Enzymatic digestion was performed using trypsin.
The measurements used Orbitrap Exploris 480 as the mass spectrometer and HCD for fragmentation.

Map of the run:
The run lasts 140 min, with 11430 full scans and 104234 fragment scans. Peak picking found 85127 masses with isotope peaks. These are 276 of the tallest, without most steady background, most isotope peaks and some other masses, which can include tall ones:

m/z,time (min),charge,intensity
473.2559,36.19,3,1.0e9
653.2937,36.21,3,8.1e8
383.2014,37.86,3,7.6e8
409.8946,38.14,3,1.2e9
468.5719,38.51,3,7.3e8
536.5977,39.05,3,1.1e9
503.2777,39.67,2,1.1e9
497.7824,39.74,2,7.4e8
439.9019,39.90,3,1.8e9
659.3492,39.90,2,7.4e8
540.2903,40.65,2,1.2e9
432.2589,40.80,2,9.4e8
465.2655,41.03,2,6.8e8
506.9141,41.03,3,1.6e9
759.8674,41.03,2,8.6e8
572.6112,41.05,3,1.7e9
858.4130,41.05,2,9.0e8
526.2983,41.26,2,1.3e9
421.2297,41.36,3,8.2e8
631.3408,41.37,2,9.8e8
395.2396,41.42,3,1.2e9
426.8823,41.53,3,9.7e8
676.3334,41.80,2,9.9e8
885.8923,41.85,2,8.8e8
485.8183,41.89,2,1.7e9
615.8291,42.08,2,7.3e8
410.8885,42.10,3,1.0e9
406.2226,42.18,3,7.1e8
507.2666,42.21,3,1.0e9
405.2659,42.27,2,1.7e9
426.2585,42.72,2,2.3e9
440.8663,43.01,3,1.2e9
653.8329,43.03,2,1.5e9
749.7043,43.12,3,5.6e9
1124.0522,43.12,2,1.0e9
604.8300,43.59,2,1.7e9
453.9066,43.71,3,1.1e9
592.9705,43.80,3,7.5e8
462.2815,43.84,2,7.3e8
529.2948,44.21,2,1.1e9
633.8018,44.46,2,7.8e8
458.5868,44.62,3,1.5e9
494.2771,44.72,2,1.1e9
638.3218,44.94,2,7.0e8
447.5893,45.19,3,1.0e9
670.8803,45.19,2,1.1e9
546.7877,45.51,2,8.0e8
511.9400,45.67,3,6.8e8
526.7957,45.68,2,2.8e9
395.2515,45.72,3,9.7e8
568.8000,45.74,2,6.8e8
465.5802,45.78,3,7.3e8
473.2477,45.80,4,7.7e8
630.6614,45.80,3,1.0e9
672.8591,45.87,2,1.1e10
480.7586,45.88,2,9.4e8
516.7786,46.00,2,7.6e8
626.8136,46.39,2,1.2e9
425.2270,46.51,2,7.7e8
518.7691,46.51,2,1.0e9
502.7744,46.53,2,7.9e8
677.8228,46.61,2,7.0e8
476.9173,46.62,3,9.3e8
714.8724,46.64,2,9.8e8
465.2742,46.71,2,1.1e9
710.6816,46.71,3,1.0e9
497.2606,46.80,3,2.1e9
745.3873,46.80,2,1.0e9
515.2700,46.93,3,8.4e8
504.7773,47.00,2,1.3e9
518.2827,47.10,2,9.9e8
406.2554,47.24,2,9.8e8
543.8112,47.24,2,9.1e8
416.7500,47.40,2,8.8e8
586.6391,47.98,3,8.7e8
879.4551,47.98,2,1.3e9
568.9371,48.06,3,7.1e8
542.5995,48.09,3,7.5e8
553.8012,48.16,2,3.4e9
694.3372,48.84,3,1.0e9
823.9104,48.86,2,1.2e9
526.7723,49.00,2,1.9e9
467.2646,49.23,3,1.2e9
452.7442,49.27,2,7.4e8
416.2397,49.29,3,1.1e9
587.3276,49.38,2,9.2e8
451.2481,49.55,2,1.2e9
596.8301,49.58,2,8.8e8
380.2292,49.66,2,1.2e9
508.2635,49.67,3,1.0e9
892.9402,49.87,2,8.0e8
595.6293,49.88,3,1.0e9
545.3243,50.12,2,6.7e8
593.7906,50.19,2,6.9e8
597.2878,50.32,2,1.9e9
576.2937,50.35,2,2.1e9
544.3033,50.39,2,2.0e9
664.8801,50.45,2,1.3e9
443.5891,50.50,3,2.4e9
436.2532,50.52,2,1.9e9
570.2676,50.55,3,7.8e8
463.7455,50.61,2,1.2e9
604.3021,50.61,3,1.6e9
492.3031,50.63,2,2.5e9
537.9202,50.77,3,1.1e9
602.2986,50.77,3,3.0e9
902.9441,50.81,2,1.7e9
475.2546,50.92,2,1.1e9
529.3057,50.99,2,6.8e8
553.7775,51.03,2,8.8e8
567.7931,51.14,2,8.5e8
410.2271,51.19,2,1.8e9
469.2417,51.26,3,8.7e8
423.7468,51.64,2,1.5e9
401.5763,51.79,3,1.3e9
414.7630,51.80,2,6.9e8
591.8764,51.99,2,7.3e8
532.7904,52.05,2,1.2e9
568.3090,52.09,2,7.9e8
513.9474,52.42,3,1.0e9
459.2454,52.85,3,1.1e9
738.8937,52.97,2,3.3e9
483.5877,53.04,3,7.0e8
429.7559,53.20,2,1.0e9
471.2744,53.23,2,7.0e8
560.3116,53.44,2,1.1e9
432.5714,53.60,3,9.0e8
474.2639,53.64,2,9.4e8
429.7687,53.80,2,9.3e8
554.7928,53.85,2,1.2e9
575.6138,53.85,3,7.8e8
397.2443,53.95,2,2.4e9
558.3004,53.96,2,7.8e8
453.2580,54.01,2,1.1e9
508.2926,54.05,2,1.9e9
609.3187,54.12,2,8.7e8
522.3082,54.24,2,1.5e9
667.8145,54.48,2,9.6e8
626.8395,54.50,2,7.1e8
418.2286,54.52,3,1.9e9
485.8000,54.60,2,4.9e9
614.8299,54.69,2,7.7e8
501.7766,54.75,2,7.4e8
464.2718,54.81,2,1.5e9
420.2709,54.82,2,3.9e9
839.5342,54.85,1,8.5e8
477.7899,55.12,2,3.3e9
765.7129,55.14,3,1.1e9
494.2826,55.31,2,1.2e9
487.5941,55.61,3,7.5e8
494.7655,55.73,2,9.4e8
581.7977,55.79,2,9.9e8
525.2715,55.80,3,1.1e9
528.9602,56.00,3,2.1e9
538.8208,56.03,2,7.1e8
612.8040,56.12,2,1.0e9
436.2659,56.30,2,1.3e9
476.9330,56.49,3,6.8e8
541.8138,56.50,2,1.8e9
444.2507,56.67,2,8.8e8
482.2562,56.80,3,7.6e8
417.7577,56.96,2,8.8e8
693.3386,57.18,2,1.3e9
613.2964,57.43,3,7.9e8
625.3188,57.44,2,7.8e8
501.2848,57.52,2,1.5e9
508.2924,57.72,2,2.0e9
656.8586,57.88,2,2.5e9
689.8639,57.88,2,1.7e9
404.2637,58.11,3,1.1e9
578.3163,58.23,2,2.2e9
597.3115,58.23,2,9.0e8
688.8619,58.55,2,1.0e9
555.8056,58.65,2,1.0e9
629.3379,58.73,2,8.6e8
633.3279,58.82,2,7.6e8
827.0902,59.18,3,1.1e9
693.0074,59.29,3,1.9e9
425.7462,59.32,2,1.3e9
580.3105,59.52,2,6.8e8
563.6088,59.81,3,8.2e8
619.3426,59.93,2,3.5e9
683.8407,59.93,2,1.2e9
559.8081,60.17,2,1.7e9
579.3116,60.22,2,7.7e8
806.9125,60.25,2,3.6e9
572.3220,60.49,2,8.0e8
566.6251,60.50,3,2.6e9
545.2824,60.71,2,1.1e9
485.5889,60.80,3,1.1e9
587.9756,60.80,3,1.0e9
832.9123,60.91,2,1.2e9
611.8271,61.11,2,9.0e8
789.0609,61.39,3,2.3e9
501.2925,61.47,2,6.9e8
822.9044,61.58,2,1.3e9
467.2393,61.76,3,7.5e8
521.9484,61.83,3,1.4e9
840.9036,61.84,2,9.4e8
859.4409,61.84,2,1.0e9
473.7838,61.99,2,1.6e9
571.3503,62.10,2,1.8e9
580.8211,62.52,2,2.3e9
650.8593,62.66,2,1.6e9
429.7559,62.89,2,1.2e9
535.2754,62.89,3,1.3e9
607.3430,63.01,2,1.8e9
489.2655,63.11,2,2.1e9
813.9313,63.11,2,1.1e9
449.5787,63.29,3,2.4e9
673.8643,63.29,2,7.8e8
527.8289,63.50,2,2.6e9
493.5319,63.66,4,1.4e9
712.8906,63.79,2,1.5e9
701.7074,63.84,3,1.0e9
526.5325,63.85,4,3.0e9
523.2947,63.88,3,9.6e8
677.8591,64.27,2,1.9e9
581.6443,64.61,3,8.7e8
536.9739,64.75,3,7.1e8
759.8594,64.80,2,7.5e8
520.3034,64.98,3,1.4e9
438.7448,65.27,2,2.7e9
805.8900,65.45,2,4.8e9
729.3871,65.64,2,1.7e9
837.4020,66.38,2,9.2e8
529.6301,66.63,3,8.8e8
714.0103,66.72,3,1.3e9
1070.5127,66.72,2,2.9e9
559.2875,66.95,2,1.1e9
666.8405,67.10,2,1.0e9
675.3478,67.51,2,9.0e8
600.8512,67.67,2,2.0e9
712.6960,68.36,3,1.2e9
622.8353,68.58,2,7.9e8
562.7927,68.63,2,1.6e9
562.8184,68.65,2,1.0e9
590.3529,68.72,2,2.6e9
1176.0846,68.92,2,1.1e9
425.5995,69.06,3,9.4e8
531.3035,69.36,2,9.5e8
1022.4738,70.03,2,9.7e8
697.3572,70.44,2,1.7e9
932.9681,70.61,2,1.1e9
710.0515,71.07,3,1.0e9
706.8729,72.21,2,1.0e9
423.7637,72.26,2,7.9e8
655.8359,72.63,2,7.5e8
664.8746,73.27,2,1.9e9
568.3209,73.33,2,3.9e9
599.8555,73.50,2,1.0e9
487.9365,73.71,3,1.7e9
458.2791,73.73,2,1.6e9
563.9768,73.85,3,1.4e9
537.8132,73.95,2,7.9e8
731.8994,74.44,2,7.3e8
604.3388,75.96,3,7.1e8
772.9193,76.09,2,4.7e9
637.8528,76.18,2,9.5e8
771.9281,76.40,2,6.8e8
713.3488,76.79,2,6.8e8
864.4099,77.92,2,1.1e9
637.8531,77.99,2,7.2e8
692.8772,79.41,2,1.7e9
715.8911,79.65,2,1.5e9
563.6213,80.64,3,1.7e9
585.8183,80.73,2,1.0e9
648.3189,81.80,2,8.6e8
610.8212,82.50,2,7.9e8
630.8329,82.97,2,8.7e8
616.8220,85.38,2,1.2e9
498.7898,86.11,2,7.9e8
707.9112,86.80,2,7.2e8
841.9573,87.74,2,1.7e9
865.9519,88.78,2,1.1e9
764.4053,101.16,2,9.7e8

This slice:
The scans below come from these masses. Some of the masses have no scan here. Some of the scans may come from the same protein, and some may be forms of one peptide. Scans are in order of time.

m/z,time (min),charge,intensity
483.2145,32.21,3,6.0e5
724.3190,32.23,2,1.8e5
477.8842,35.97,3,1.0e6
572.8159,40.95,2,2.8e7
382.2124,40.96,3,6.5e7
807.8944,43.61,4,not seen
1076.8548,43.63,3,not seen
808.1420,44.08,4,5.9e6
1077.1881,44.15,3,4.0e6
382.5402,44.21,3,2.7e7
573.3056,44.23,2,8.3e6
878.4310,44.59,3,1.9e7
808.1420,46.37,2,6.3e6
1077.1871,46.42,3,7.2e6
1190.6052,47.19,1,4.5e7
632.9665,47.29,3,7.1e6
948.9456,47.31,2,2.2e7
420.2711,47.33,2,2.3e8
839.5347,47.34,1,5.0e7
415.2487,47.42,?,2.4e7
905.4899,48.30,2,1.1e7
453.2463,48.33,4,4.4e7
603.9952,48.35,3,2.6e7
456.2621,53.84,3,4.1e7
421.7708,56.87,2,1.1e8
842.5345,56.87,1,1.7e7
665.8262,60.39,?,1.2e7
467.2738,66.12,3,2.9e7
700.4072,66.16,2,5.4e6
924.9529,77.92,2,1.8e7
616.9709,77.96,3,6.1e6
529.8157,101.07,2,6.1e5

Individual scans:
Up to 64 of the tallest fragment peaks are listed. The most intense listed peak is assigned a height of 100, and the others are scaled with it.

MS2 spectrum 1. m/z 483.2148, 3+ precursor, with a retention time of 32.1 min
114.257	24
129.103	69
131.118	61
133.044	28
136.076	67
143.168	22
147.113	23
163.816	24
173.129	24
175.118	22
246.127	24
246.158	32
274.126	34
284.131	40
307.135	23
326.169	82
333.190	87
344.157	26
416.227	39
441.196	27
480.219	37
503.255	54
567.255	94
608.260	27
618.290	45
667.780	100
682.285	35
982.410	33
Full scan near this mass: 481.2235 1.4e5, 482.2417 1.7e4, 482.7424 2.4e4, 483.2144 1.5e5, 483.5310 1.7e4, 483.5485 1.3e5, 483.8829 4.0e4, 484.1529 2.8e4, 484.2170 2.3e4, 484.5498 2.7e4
Proposed sequence: LC(cam)KGGYSDSM(ox)SAR
Assignment confidence: very strong, 99%
Next best: nothing close
Labelled peaks:
y1+	175.118
y2+	246.158
y3+	333.190
y4+	480.219
y5+	567.255
y5++	284.131
y6+	682.285
y12++	667.780
b2+	274.126
b8++	441.196
y4-CH4SO+	416.227
y5-CH4SO+	503.255
y6-CH4SO+	618.290
a2+	246.127
C(cam) immonium	133.044
Y immonium	136.076

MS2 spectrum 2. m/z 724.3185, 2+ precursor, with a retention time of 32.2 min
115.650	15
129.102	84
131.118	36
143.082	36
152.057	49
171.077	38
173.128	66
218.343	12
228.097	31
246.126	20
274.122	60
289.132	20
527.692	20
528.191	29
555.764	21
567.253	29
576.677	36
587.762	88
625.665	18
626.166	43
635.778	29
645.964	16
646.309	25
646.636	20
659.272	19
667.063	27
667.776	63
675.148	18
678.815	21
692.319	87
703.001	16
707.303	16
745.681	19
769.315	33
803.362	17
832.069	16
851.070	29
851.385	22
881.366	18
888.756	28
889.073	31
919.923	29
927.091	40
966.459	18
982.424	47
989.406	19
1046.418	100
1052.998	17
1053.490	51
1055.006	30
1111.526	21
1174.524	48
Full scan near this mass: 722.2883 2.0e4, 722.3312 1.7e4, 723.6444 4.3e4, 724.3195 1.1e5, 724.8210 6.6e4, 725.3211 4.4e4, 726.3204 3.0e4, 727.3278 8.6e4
The same neutral mass as scan 1, at another charge and at about the same time. The peaks in common include scan 1's b2+, y5+ and y12++.
Proposed sequence: LC(cam)KGGYSDSM(ox)SAR
Assignment confidence: very strong, 99%
Next best: nothing close
Labelled peaks:
y5+	567.253
y7+	769.315
y9+	989.406
y10+	1046.418
y11+	1174.524
y11++	587.762
y12++	667.776
b2+	274.122
y10-CH4SO+	982.424
y11-CH4SO++	555.764
y12-CH4SO++	635.778
y12-NH3++	659.272
a2+	246.126
precursor-CH4SO++	692.319

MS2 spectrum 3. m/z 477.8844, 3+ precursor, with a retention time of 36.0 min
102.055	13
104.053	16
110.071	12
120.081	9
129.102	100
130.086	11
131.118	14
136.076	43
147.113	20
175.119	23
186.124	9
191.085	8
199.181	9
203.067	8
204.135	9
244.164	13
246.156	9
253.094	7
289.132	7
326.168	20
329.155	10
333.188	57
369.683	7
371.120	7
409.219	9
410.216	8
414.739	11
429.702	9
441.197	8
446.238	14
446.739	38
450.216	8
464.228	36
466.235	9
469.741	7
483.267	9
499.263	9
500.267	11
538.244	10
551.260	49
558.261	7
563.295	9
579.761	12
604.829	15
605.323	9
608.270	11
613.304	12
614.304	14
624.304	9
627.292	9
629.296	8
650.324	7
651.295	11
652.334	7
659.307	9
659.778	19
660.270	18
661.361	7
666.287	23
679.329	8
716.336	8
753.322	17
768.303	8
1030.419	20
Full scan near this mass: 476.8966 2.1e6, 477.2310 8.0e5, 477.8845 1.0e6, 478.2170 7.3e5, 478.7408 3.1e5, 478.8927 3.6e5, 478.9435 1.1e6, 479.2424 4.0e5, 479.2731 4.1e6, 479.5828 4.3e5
Against scan 2, the neutral mass is about 15.99 Da lighter. Moved by the same mass, divided by the ion's charge: scan 2's y5+ to 551.260, y7+ to 753.322, y10+ to 1030.419, y11++ to 579.761, y12++ to 659.778.
Proposed sequence: LC(cam)KGGYSDSMSAR
Assignment confidence: very strong, 99%
Next best: nothing close
Labelled peaks:
y1+	175.119
y2+	246.156
y3+	333.188
y4+	464.228
y5+	551.260
y6+	666.287
y7+	753.322
y10+	1030.419
y11++	579.761
y12++	659.778
b6+	679.329
b8++	441.197
M immonium	104.053
Y immonium	136.076
Likely also present: RGDIGNTSAM(ox)YAR, 3+, precursor 476.56. Ions: b3+ 329.155, y3+ 409.219, b5+ 499.263, b6+ 613.304, y5+ 627.292

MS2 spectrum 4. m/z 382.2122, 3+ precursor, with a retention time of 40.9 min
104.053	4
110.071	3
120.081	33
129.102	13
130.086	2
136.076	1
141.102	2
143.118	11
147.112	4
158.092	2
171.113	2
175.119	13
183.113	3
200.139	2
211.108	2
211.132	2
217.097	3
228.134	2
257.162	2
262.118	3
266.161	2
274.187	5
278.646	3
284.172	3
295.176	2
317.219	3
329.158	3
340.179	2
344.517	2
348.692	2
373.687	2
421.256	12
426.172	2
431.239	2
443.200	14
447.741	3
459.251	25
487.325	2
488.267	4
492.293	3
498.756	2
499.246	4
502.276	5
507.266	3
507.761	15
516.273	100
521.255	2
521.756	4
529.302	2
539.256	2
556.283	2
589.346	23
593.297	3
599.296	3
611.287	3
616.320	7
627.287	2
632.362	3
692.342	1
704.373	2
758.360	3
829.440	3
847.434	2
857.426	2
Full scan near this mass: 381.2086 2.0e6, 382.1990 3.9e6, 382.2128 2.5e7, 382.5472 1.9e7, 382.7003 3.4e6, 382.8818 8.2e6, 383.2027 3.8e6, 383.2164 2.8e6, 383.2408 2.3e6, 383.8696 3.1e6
Proposed sequence: INGRDPAFVR
Assignment confidence: very strong, 99%
Next best: nothing close
Labelled peaks:
y1+	175.119
y2+	274.187
y3+	421.256
y3++	211.132
y4+	492.293
y5+	589.346
y5++	295.176
y6+	704.373
y8++	459.251
y9++	516.273
y9+++	344.517
b2+	228.134
b5+	556.283
b5++	278.646
y1-NH3+	158.092
y9-H2O++	507.266
y9-NH3++	507.761
b2-NH3+	211.108
b5-NH3+	539.256
a2+	200.139
a3+	257.162
internal-GRD	329.158
internal-NGRD	443.200
F immonium	120.081

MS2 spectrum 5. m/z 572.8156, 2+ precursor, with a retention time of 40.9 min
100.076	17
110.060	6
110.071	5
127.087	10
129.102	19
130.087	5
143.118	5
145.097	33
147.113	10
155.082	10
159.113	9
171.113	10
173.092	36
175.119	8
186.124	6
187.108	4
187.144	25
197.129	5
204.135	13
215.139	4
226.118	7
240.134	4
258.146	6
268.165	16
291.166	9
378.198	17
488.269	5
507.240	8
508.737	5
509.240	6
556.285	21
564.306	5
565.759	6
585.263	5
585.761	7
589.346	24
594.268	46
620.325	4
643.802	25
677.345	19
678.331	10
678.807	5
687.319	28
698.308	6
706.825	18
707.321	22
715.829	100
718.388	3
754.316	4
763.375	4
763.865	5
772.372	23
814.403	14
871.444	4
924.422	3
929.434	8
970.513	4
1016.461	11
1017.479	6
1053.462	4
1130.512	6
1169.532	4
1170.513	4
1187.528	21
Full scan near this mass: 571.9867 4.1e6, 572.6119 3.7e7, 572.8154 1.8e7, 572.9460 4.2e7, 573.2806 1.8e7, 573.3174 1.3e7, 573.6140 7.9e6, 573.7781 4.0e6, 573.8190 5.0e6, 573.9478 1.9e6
The same neutral mass as scan 4, at another charge and at about the same time. The peaks in common include that scan's b5+, y1+ and y5+.
Proposed sequence: INGRDPAFVR
Assignment confidence: strong, 90%
Next best: nothing close
Labelled peaks:
y1+	175.119
y5+	589.346
b5+	556.285
b8+	871.444
b9+	970.513
precursor-NH3++	564.306
Likely also present: ATIGSVGNSDHGLESSGK, 3+, precursor 572.61. Ions: y1+ 147.113, b2+ 173.092, y2+ 204.135, y3+ 291.166, y4+ 378.198, y5+ 507.240, y6+ 620.325, y7+ 677.345, y8+ 814.403, y9+ 929.434, y10+ 1016.461, y11+ 1130.512, y12+ 1187.528

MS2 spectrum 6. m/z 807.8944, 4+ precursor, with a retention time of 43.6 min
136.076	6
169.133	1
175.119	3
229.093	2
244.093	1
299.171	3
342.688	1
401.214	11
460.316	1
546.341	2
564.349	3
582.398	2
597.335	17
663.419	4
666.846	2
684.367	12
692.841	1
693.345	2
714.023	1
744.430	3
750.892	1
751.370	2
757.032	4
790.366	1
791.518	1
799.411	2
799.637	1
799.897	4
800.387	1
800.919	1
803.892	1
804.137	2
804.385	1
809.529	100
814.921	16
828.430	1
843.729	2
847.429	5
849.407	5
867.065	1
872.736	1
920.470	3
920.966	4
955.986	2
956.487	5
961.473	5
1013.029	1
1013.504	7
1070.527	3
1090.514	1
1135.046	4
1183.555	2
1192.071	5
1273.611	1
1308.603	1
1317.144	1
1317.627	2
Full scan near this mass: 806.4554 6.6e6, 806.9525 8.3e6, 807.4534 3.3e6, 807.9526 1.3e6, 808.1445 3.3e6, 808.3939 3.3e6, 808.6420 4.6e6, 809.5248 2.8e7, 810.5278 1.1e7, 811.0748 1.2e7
Proposed sequence: NNNPRPVQQQRPAQPNANNENYSPVPER
Assignment confidence: very strong, 99%
Next best: nothing close
Labelled peaks:
y1+	175.119
y3+	401.214
y5+	597.335
y5++	299.171
y6+	684.367
y6++	342.688
y7+	847.429
y8+	961.473
y9+	1090.514
y23++	1317.144
b2+	229.093
b6+	693.345
b8+	920.470
b11++	666.846
b13++	750.892
b14++	814.921
b17++	955.986
Y immonium	136.076
b17++ 13C	956.487

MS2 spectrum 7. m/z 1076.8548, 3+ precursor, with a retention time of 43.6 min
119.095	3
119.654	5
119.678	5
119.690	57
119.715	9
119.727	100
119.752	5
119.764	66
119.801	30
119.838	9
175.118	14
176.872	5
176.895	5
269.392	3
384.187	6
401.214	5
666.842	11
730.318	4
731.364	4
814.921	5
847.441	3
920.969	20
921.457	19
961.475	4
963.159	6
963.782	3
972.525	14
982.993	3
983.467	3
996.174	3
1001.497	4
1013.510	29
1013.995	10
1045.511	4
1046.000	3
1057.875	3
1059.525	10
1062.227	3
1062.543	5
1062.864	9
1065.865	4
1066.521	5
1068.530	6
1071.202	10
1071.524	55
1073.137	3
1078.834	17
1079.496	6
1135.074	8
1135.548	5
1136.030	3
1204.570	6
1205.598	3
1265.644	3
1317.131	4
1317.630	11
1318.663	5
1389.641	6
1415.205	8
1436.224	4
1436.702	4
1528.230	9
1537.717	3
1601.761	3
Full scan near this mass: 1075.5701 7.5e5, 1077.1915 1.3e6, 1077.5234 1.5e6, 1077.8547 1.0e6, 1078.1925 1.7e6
The same neutral mass as scan 6, at another charge and at about the same time. Shared peaks include that scan's b11++, b14++, y1+, y3+, y7+, y8+ and y23++.
Proposed sequence: NNNPRPVQQQRPAQPNANNENYSPVPER
Assignment confidence: strong, 90%
Next best: nothing close
Labelled peaks:
y1+	175.118
y3+	401.214
y7+	847.441
y8+	961.475
y10+	1204.570
y12+	1389.641
y23++	1317.131
b11++	666.842
b14++	814.921
y3-NH3+	384.187
precursor-NH3+++	1071.202
y23++ 13C	1317.630

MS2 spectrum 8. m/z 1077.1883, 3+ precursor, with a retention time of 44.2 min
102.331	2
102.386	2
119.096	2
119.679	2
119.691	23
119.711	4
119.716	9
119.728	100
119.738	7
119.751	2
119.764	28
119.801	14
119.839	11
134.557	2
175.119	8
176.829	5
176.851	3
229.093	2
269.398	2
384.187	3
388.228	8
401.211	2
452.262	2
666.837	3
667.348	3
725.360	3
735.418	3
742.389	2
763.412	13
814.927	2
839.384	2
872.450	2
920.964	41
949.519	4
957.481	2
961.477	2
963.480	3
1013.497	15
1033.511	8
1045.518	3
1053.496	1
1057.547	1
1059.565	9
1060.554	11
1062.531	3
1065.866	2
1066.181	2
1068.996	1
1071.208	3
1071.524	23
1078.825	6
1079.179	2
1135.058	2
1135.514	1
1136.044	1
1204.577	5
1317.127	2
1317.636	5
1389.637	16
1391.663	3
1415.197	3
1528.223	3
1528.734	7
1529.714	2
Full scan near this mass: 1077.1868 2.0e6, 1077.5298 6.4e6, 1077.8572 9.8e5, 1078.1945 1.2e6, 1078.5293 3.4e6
Relative to scan 6, this peptide measures about 0.99 Da heavier. The peaks in common include that scan's b2+, b11++, b14++, y1+, y3+ and y8+. Moved by the same mass, divided by the ion's charge: scan 6's y23++ to 1317.636.
Proposed sequence: NNNPRPVQQQRPAQPN(deam)ANNENYSPVPER
Assignment confidence: strong, 90%
Next best: nothing close
Labelled peaks:
y1+	175.119
y3+	401.211
y8+	961.477
y10+	1204.577
y12+	1389.637
y23++	1317.636
b2+	229.093
b11++	666.837
b14++	814.927
b16++	920.964
b18++	1013.497
b20++	1135.058
b23++	1317.127
b25++	1415.197
b27++	1528.223
y3-NH3+	384.187
y6-NH3+	667.348
b13-NH3++	742.389
precursor-NH3+++	1071.524
b27++ 13C	1528.734

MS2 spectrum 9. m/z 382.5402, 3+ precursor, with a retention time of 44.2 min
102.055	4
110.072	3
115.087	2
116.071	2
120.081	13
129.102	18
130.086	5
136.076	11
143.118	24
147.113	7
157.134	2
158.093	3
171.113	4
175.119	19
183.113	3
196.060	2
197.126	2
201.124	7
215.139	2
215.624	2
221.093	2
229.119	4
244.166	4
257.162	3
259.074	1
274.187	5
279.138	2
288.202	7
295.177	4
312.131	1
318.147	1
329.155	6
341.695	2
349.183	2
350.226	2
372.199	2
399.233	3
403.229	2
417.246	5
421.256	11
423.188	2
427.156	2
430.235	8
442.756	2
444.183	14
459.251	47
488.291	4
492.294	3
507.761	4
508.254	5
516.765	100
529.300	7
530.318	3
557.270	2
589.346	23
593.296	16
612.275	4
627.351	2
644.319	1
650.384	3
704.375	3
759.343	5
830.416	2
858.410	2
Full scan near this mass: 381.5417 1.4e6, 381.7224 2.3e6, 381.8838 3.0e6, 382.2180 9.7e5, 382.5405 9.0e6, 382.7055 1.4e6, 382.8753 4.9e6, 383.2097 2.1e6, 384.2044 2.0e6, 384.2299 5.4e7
Relative to scan 5, the neutral mass is about 0.98 Da heavier. Recurring here: that scan's y1+ and y5+. Moved by the same mass: that scan's b5+ to 557.270.
Proposed sequence: IN(deam)GRDPAFVR
Assignment confidence: very strong, 99%
Next best: nothing close
Labelled peaks:
y1+	175.119
y2+	274.187
y3+	421.256
y4+	492.294
y5+	589.346
y5++	295.177
y6+	704.375
y8++	459.251
y9++	516.765
b2+	229.119
b5+	557.270
b5++	279.138
y1-NH3+	158.093
y2-NH3+	257.162
y9-H2O++	507.761
y9-NH3++	508.254
a2+	201.124
internal-N(deam)GR	329.155
internal-N(deam)GRD	444.183
F immonium	120.081

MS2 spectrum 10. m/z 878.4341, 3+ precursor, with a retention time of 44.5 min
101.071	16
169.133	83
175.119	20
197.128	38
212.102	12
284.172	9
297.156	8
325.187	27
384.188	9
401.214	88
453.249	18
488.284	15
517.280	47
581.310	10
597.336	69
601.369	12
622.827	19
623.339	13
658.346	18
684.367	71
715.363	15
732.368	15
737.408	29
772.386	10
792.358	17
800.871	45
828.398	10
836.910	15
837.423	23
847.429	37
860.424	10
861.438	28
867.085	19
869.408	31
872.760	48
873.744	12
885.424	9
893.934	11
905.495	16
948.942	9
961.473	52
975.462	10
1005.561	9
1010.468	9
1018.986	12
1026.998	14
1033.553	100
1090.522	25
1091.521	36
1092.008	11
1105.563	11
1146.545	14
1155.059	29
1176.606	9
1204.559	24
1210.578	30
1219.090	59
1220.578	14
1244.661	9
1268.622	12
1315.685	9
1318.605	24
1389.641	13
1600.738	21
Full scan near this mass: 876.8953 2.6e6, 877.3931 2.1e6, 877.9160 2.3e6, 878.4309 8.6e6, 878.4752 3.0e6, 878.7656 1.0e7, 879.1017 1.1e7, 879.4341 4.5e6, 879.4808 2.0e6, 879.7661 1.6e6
Compared with scan 7, the neutral mass is about 595.26 Da lighter. Recurring here: scan 7's y1+, y3+, y7+, y8+, y10+ and y12+. Moved by the same mass, divided by the ion's charge: that scan's b14++ to 517.280 (b9++ here).
Proposed sequence: PVQQQRPAQPNANNENYSPVPER
Assignment confidence: very strong, 99%
Next best: nothing close
Labelled peaks:
y1+	175.119
y3+	401.214
y5+	597.336
y6+	684.367
y7+	847.429
y8+	961.473
y9+	1090.522
y10+	1204.559
y11+	1318.605
y12+	1389.641
y14+	1600.738
y14++	800.871
y17++	948.942
y18++	1026.998
y20++	1155.059
y21++	1219.090
y22++	1268.622
b2+	197.128
b3+	325.187
b4+	453.249
b5+	581.310
b6+	737.408
b8+	905.495
b9+	1033.553
b9++	517.280
b11+	1244.661
b11++	622.827
b12+	1315.685
b12++	658.346
b13++	715.363
b14++	772.386
b15++	836.910
b16++	893.934
b17++	975.462
b18++	1018.986
y3-NH3+	384.188
y14-NH3++	792.358
y20-NH3++	1146.545
y21-NH3++	1210.578
b15-NH3++	828.398
b16-NH3++	885.424
b18-NH3++	1010.468
a2+	169.133
a9+	1005.561
precursor-NH3+++	872.760
internal-PN	212.102
internal-PAQ	297.156
Q immonium	101.071

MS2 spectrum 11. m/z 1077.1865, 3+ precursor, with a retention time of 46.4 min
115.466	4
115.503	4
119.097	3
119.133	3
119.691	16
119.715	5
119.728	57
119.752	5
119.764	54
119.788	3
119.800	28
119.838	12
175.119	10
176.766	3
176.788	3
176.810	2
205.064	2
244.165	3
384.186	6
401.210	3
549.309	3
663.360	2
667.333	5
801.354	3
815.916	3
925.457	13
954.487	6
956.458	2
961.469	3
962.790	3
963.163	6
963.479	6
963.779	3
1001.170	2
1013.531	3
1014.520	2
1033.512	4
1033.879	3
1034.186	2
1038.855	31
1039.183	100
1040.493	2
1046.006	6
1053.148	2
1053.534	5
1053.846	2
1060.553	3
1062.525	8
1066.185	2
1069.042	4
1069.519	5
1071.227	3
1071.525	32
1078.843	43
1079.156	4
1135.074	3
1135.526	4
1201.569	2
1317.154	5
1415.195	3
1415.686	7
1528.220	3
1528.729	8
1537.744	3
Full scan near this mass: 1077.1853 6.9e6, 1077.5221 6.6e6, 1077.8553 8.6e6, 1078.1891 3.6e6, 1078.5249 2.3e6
Proposed sequence: N(deam)NNPRPVQQQRPAQPNANNENYSPVPER
Assignment confidence: very weak, 20%
Next best: NN(deam)NPRPVQQQRPAQPNANNENYSPVPER (very weak, 10%)
Labelled peaks, taking the likeliest candidate:
y1+	175.119
y3+	401.210
y8+	961.469
y23++	1317.154
b11++	667.333
b25++	1415.195
b27++	1528.220
y3-NH3+	384.186
precursor-NH3+++	1071.525
b25++ 13C	1415.686
b27++ 13C	1528.729

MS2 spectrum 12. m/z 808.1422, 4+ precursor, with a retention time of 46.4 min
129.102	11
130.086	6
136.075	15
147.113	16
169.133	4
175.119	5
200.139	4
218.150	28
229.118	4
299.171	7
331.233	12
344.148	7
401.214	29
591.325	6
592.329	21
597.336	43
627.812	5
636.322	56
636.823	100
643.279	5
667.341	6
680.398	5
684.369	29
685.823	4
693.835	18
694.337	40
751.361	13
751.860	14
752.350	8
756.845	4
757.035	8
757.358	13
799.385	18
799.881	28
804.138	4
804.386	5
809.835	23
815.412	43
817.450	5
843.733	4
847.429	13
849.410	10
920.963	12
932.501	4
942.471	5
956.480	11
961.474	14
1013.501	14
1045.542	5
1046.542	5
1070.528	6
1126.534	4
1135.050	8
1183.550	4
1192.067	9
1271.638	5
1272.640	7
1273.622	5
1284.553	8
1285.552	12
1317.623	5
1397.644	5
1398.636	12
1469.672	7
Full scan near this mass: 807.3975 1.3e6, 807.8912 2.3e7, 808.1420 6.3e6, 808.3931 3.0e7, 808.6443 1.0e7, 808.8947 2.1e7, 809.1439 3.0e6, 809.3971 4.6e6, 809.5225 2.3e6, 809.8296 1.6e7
Proposed sequence: NN(deam)NPRPVQQQRPAQPNANNENYSPVPER
Assignment confidence: weak, 40%
Next best: N(deam)NNPRPVQQQRPAQPNANNENYSPVPER (very weak, 25%); NNN(deam)PRPVQQQRPAQPNANNENYSPVPER (very weak, 20%)
Labelled peaks, taking the likeliest candidate:
y1+	175.119
y3+	401.214
y5+	597.336
y5++	299.171
y6+	684.369
y7+	847.429
y8+	961.474
y13++	752.350
b6+	694.337
b11++	667.341
b14++	815.412
b16++	920.963
b17++	956.480
b18++	1013.501
b19++	1070.528
b20++	1135.050
b20+++	757.035
b21++	1192.067
b22+++	849.410
b20-NH3++	1126.534
b21-NH3++	1183.550
Y immonium	136.075

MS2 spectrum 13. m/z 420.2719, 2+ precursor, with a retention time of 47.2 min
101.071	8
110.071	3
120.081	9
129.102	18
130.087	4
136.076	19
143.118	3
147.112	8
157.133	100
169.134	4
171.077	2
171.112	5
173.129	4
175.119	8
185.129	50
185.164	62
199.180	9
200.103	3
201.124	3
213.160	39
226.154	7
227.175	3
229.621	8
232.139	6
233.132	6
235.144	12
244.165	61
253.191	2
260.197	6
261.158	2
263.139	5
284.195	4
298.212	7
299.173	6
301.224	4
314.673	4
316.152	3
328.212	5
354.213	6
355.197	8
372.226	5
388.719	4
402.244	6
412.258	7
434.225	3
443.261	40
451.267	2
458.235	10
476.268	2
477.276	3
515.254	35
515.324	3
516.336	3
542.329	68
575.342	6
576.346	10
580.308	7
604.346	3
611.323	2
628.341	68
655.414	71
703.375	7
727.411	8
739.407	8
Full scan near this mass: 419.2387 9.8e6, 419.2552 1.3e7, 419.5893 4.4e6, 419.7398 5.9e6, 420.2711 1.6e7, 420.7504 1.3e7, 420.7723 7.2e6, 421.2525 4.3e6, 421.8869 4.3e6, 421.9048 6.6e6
Proposed sequence: ALIVAQPK
Assignment confidence: very strong, 99%
Next best: nothing close
Labelled peaks:
y1+	147.112
y2+	244.165
y3+	372.226
y4+	443.261
y5+	542.329
y6+	655.414
y6++	328.212
b2+	185.129
b3+	298.212
y1-H2O+	129.102
y1-NH3+	130.087
y2-H2O+	226.154
y3-H2O+	354.213
y3-NH3+	355.197
a2+	157.133
internal-VA-CO	143.118
internal-VA	171.112
internal-LI-CO	199.180
internal-AQ	200.103
internal-LI	227.175
internal-IVA	284.195
internal-VAQ	299.173
internal-IVAQ	412.258
Q immonium	101.071
Likely also present: IVIGPEGR, 2+, precursor 420.75. Ions: y1+ 175.119, b2+ 213.160, y2+ 232.139, y4+ 458.235, y5+ 515.254, y6+ 628.341, y7+ 727.411

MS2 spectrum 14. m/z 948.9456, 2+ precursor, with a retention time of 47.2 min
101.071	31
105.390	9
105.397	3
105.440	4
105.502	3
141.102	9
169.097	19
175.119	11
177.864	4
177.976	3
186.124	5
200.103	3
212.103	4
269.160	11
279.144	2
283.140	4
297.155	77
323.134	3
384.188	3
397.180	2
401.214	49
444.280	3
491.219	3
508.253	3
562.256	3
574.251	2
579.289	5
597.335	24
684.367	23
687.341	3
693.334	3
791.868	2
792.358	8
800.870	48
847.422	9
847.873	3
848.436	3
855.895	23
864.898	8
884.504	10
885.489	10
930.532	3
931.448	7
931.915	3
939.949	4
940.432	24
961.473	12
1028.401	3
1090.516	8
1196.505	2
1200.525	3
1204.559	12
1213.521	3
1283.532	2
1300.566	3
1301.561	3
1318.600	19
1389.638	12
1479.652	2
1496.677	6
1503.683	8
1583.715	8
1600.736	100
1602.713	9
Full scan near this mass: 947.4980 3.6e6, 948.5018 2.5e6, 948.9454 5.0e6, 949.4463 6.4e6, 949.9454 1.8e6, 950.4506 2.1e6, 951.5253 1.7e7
Against scan 10, this peptide measures about 736.40 Da lighter. Recurring here: scan 10's y7+, y8+, y9+, y10+, y11+, y12+, y14+ and y14++. Shifted by that mass: scan 10's b8+ to 169.097 (b2+ here), b9+ to 297.155 (b3+ here), b11+ to 508.253 (b5+ here), b12+ to 579.289 (b6+ here).
Proposed sequence: PAQPNANNENYSPVPER
Assignment confidence: very strong, 99%
Next best: nothing close
Labelled peaks:
y1+	175.119
y3+	401.214
y5+	597.335
y6+	684.367
y7+	847.422
y8+	961.473
y9+	1090.516
y10+	1204.559
y11+	1318.600
y12+	1389.638
y13+	1503.683
y14+	1600.736
y14++	800.870
y15++	864.898
b2+	169.097
b3+	297.155
b5+	508.253
b6+	579.289
b7+	693.334
b11+	1213.521
b12+	1300.566
b14+	1496.677
y3-NH3+	384.188
y14-NH3+	1583.715
y14-H2O++	791.868
y14-NH3++	792.358
y15-H2O++	855.895
b3-H2O+	279.144
b5-NH3+	491.219
b6-NH3+	562.256
b11-NH3+	1196.505
b12-NH3+	1283.532
b14-NH3+	1479.652
a2+	141.102
a3+	269.160
precursor-NH3++	940.432
internal-AQ	200.103
internal-PN	212.103
internal-PNA	283.140
internal-PNAN	397.180
Q immonium	101.071
b12+ 13C	1301.561

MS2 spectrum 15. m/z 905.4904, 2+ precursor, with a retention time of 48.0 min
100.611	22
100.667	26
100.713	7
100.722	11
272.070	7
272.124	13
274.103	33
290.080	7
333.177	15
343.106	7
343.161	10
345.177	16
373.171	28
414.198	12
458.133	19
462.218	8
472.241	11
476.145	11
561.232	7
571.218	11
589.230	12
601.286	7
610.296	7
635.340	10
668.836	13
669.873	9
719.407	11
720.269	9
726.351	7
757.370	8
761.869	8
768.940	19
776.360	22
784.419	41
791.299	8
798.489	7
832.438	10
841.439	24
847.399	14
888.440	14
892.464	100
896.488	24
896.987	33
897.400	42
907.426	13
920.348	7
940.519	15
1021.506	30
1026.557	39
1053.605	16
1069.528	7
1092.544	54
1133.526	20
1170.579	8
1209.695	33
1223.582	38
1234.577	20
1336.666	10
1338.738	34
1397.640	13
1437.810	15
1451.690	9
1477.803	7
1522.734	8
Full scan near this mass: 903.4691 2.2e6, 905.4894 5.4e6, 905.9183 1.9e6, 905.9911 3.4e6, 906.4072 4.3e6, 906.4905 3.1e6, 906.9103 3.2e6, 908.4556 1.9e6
Proposed sequence: TGDVVEGVIRPPKEGEK
Assignment confidence: very strong, 99%
Next best: nothing close
Labelled peaks:
y3+	333.177
y4+	462.218
y7+	784.419
y8+	940.519
y9+	1053.605
y11+	1209.695
y12+	1338.738
y12++	669.873
y13+	1437.810
y13++	719.407
y14++	768.940
b3+	274.103
b4+	373.171
b5+	472.241
b6+	601.286
b8+	757.370
b10+	1026.557
b14+	1477.803
b16++	832.438
a4+	345.177
precursor-H2O++	896.488
internal-GDV	272.124
precursor-H2O++ 13C	896.987
Likely also present: EC(cam)ADLMAEPGKNTYGR, 2+, precursor 906.41. Ions: b2+ 290.080, b4+ 476.145, b5+ 589.230, y5+ 610.296, b6+ 720.269, y8+ 892.464, b8+ 920.348, y9+ 1021.506, y10+ 1092.544, y11+ 1223.582, y12+ 1336.666, y13+ 1451.690, y14+ 1522.734

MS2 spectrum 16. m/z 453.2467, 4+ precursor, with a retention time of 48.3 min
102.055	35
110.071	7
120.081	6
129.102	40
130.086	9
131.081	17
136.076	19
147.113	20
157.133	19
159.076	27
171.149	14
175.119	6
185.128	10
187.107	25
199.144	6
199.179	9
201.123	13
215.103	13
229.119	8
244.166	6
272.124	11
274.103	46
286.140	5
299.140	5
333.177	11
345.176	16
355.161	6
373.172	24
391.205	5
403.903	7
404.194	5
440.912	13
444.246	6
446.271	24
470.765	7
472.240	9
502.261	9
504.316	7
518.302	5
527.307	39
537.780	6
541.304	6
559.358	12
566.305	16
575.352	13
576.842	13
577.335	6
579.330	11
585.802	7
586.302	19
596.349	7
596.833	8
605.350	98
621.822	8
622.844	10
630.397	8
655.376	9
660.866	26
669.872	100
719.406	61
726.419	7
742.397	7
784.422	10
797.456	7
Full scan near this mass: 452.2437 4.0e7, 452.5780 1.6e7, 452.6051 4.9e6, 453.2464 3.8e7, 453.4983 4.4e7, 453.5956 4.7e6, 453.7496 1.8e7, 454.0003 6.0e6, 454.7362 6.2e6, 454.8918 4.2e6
Same neutral mass as scan 15, at another charge and at about the same time. Recurring here: that scan's b3+, b4+, b5+, y3+, y7+, y12++ and y13++.
Proposed sequence: TGDVVEGVIRPPKEGEK
Assignment confidence: very strong, 99%
Next best: nothing close
Labelled peaks:
y1+	147.113
y3+	333.177
y7+	784.422
y8++	470.765
y9++	527.307
y10++	576.842
y11++	605.350
y11+++	403.903
y12++	669.872
y13++	719.406
b2+	159.076
b3+	274.103
b4+	373.172
b5+	472.240
y1-H2O+	129.102
y1-NH3+	130.086
y9-H2O++	518.302
y11-H2O++	596.349
y11-NH3++	596.833
y12-H2O++	660.866
b4-H2O+	355.161
a2+	131.081
a4+	345.176
a5+	444.246
internal-VV-CO	171.149
internal-DV-CO	187.107
internal-VV	199.144
internal-VE-CO	201.123
internal-DV	215.103
internal-VE	229.119
internal-GDV	272.124
internal-VEG	286.140
E immonium	102.055
Likely also present: KAVTPSAAAITAVR, 3+, precursor 452.60. Ions: y1+ 175.119, y4+ 446.271, y5+ 559.358, y6+ 630.397, b7+ 655.376, b8+ 726.419, b9+ 797.456

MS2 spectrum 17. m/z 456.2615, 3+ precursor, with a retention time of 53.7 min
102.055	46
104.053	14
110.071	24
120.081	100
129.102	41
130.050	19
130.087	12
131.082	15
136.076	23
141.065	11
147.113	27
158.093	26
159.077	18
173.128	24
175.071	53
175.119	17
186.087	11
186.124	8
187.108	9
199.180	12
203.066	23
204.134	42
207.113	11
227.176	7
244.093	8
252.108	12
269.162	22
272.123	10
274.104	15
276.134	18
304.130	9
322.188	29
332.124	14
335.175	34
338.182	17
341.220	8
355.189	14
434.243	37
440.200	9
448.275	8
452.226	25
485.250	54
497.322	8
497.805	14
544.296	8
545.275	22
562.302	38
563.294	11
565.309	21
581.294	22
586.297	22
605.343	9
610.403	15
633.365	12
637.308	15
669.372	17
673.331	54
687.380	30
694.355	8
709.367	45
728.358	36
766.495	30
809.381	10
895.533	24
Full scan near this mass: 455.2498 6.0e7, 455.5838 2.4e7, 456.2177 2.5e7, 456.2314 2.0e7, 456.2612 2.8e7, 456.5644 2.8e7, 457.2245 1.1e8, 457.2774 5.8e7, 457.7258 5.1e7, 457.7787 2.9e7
Relative to scan 16, this peptide measures about 443.20 Da lighter. The peaks in common include scan 16's b2+, b3+ and y1+. Shifted by that mass, divided by the ion's charge: scan 16's y7+ to 341.220 (y3+ here), y12++ to 448.275 (y8++ here), y13++ to 497.805 (y9++ here).
Proposed sequence: TGDVVEGVIRPPK
Assignment confidence: very strong, 99%
Next best: nothing close
Labelled peaks:
y1+	147.113
y3+	341.220
y4+	497.322
y5+	610.403
y7+	766.495
y8+	895.533
y8++	448.275
y9++	497.805
y12++	633.365
b2+	159.077
b3+	274.104
b11++	562.302
y1-H2O+	129.102
y1-NH3+	130.087
b2-H2O+	141.065
a2+	131.082
E immonium	102.055
Likely also present: SIHNLESTYFR, 3+, precursor 456.23. Ions: y1+ 175.119, y2+ 322.188, b3+ 338.182, b4+ 452.226, y3+ 485.250, b5+ 565.309, y4+ 586.297, y5+ 673.331, b6+ 694.355

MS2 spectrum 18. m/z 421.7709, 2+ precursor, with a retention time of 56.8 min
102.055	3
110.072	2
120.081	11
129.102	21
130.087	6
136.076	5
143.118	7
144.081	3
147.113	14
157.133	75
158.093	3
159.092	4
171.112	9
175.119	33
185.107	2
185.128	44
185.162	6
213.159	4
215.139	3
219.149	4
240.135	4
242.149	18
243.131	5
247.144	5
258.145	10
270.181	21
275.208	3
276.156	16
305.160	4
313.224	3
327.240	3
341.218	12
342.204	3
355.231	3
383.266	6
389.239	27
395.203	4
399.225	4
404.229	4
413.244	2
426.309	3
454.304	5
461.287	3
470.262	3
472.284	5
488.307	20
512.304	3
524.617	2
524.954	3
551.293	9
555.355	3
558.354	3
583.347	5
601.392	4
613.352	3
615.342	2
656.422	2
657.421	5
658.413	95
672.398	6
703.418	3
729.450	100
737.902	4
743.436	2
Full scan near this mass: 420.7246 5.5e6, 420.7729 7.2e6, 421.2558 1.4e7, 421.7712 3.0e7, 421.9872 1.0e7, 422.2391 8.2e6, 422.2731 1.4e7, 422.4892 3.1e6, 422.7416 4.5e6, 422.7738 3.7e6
Proposed sequence: IAGIVLEK
Assignment confidence: very strong, 99%
Next best: nothing close
Labelled peaks:
y1+	147.113
y2+	276.156
y3+	389.239
y4+	488.307
y5+	601.392
y6+	658.413
y7+	729.450
b2+	185.128
b3+	242.149
b4+	355.231
b5+	454.304
y1-H2O+	129.102
y1-NH3+	130.087
y2-H2O+	258.145
a2+	157.133
a4+	327.240
a5+	426.309
internal-GI-CO	143.118
internal-GI	171.112
internal-IV	213.159
internal-GIV	270.181
internal-AGIV	341.218
internal-VLE	342.204
internal-GIVL	383.266
E immonium	102.055

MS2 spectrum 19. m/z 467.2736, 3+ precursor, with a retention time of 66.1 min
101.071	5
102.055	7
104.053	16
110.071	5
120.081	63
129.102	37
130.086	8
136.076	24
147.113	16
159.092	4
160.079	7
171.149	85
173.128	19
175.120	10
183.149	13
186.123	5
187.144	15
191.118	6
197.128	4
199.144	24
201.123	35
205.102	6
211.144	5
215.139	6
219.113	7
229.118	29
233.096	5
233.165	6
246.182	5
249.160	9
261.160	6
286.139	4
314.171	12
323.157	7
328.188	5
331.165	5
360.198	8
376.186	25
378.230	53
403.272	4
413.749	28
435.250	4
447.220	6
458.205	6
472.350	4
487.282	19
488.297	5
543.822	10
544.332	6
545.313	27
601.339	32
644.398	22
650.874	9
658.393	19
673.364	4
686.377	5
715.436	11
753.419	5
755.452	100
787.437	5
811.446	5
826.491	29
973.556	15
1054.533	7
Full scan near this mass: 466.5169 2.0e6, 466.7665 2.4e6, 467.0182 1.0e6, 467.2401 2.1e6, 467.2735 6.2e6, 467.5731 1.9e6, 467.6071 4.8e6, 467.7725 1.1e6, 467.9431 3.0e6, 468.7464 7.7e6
Proposed sequence: VVDLFAPIGKGQR
Assignment confidence: very strong, 99%
Next best: nothing close
Labelled peaks:
y1+	175.120
y3+	360.198
y4+	488.297
y5+	545.313
y6+	658.393
y7+	755.452
y7++	378.230
y8+	826.491
y8++	413.749
y9+	973.556
y9++	487.282
y10++	543.822
y11++	601.339
y12++	650.874
b2+	199.144
b3+	314.171
a2+	171.149
internal-PI-CO	183.149
internal-GK	186.123
internal-FA-CO	191.118
internal-DL-CO	201.123
internal-PI	211.144
internal-FA	219.113
internal-DL	229.118
internal-LF-CO	233.165
internal-LF	261.160
internal-VDL	328.188
internal-DLF	376.186
internal-DLFA	447.220
Q immonium	101.071
F immonium	120.081

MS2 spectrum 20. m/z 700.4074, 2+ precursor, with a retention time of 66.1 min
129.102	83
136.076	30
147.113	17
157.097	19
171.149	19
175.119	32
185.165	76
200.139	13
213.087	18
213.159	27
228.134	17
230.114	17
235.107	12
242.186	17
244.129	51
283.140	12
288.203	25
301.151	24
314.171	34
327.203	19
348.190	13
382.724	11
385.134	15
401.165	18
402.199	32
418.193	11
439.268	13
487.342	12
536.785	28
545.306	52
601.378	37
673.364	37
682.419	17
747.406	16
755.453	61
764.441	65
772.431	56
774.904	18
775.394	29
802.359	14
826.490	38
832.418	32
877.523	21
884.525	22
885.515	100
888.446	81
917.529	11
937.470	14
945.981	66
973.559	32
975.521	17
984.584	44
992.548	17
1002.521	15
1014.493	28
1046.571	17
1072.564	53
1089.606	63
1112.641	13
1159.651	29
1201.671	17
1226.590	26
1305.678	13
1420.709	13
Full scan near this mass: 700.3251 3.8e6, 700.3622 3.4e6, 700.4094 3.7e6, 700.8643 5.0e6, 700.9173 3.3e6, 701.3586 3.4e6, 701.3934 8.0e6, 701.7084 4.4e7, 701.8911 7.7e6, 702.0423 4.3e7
The same neutral mass as scan 19, in a different charge state and at about the same time. Shared peaks include scan 19's b3+, y1+, y7+, y8+ and y9+.
Proposed sequence: VVDLFAPIGKGQR
Assignment confidence: strong, 90%
Next best: nothing close
Labelled peaks:
y1+	175.119
y7+	755.453
y8+	826.490
y9+	973.559
y11+	1201.671
b3+	314.171
a2+	171.149
Likely also present: TSTQVLVQAADLR, 2+, precursor 701.39. Ions: y2+ 288.203, b4+ 418.193, y5+ 545.306, y6+ 673.364, y7+ 772.431, y8+ 885.515, y9+ 984.584, y10+ 1112.641

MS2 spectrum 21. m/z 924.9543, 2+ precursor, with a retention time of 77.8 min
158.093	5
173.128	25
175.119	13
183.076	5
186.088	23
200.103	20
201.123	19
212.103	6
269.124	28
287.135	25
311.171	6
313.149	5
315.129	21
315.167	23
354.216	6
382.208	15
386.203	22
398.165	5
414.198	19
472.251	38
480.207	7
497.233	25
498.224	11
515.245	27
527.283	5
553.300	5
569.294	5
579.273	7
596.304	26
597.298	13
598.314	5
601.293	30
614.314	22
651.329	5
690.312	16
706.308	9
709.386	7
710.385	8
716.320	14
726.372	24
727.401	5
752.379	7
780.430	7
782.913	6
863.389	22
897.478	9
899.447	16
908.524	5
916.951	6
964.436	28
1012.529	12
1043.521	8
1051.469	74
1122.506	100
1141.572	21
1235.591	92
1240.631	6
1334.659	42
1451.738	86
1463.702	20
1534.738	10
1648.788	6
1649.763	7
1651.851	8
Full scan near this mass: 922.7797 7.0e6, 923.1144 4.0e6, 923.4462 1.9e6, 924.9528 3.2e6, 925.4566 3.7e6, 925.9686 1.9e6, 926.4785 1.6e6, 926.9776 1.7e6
Proposed sequence: TVNAEVIASTFDEPAER
Assignment confidence: very strong, 99%
Next best: nothing close
Labelled peaks:
y1+	175.119
y4+	472.251
y5+	601.293
y6+	716.320
y7+	863.389
y8+	964.436
y9+	1051.469
y10+	1122.506
y11+	1235.591
y12+	1334.659
y13+	1463.702
y14+	1534.738
y15+	1648.788
b2+	201.123
b3+	315.167
b4+	386.203
b5+	515.245
b6+	614.314
b7+	727.401
y1-NH3+	158.093
y2-NH3+	287.135
b5-H2O+	497.233
b5-NH3+	498.224
b6-H2O+	596.304
b7-H2O+	709.386
b8-H2O+	780.430
a2+	173.128
internal-NA	186.088
internal-NAE	315.129
internal-VNAE	414.198

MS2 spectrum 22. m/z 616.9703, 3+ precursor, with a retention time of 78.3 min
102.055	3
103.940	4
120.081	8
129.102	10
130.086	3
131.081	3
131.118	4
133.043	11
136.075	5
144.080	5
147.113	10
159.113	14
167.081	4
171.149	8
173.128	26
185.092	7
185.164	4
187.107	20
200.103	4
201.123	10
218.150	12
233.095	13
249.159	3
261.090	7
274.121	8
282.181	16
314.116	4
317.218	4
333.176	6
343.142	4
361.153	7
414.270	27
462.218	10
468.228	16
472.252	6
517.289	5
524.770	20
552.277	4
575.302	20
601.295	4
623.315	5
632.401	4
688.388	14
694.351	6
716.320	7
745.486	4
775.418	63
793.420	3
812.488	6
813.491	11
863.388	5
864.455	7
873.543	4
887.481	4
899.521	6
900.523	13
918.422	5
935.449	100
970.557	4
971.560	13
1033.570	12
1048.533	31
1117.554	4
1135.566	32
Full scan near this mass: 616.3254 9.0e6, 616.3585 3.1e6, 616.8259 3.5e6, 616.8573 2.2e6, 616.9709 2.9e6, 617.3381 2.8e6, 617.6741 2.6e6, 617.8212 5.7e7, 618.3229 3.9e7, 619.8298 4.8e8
The same neutral mass as scan 21, at another charge. Recurring here: that scan's b2+, y4+, y5+, y6+ and y7+.
Proposed sequence: TVNAEVIASTFDEPAER
Assignment confidence: strong, 90%
Next best: nothing close
Labelled peaks:
y4+	472.252
y5+	601.295
y6+	716.320
y7+	863.388
b2+	201.123
a2+	173.128
E immonium	102.055
F immonium	120.081
Likely also present: VSIC(cam)SIIEDAK, 2+, precursor 617.82. Ions: y1+ 147.113, b2+ 187.107, y2+ 218.150, y3+ 333.176, y4+ 462.218, y5+ 575.302, y6+ 688.388, y7+ 775.418, y8+ 935.449, y9+ 1048.533, y10+ 1135.566

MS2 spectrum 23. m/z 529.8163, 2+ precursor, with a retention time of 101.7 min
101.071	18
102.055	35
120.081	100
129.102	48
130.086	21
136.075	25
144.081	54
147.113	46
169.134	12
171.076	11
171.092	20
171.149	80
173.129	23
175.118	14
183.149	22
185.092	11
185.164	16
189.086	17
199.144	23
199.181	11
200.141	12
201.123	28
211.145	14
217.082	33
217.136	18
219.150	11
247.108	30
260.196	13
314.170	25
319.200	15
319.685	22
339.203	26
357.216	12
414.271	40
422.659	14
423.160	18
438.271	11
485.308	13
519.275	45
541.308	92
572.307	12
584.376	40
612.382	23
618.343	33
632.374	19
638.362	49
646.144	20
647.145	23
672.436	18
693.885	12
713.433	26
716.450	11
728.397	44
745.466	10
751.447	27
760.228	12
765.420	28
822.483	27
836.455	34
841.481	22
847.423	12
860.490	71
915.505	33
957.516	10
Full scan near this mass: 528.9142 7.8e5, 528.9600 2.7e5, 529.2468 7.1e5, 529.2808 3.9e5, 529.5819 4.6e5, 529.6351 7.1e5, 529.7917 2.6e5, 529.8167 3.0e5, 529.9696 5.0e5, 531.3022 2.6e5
Against scan 19, the neutral mass is about 341.18 Da lighter. Recurring here: scan 19's b2+ and b3+. Shifted by that mass: scan 19's y4+ to 147.113 (y1+ here), y7+ to 414.271 (y4+ here), y8+ to 485.308 (y5+ here), y9+ to 632.374 (y6+ here).
Proposed sequence: VVDLFAPIGK
Assignment confidence: very strong, 98%
Next best: nothing close
Labelled peaks:
y1+	147.113
y4+	414.271
y5+	485.308
y6+	632.374
y7+	745.466
y8+	860.490
b2+	199.144
b3+	314.170
y1-H2O+	129.102
y1-NH3+	130.086
a2+	171.149
internal-APIG	339.203
F immonium	120.081
Likely also present: RVGIDPLAFVAETAK, 3+, precursor 529.63. Ions: y3+ 319.200, y5+ 519.275, b5+ 541.308, y6+ 618.343, b6+ 638.362, b7+ 751.447, b8+ 822.483, y8+ 836.455

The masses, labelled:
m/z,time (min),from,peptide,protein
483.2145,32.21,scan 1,LC(cam)KGGYSDSM(ox)SAR,rho
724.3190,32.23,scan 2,LC(cam)KGGYSDSM(ox)SAR,rho
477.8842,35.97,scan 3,LC(cam)KGGYSDSMSAR,rho
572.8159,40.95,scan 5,INGRDPAFVR,rho
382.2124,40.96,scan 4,INGRDPAFVR,rho
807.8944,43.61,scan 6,NNNPRPVQQQRPAQPNANNENYSPVPER,rho
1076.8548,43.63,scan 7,NNNPRPVQQQRPAQPNANNENYSPVPER,rho
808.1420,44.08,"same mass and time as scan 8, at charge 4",NNNPRPVQQQRPAQPN(deam)ANNENYSPVPER,rho
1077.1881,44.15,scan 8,NNNPRPVQQQRPAQPN(deam)ANNENYSPVPER,rho
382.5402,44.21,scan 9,IN(deam)GRDPAFVR,rho
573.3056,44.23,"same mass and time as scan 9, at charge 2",IN(deam)GRDPAFVR,rho
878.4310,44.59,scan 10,PVQQQRPAQPNANNENYSPVPER,rho
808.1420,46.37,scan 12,NN(deam)NPRPVQQQRPAQPNANNENYSPVPER (site uncertain),rho
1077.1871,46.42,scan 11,N(deam)NNPRPVQQQRPAQPNANNENYSPVPER (only a guess),"rho, if the peptide is right"
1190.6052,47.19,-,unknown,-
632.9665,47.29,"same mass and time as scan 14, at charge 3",PAQPNANNENYSPVPER,rho
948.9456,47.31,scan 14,PAQPNANNENYSPVPER,rho
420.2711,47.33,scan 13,ALIVAQPK,rho
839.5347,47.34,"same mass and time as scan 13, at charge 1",ALIVAQPK,rho
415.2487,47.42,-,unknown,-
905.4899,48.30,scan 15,TGDVVEGVIRPPKEGEK,rho
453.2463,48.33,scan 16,TGDVVEGVIRPPKEGEK,rho
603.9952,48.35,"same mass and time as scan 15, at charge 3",TGDVVEGVIRPPKEGEK,rho
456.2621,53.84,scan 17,TGDVVEGVIRPPK,rho
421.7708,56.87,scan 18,IAGIVLEK,rho
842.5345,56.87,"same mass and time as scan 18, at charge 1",IAGIVLEK,rho
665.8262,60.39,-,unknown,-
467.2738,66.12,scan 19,VVDLFAPIGKGQR,rho
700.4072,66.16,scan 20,VVDLFAPIGKGQR,rho
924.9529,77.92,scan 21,TVNAEVIASTFDEPAER,rho
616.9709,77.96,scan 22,TVNAEVIASTFDEPAER,rho
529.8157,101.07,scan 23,VVDLFAPIGK,rho

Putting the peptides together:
- Scans 1, 2, 3, 4, 5, 6, 7, 8, 9, 10, 12, 13, 14, 15, 16, 17, 18, 19, 20, 21, 22 and 23: 12 peptides of Transcription termination factor Rho (rho, A0AAQ0RRM6, Bacteroides intestinalis). These scans cover residues 276-303, 363-379, 389-398, 417-450, 491-507 and 511-518 of its 687 residues. Scan 11 may belong here too.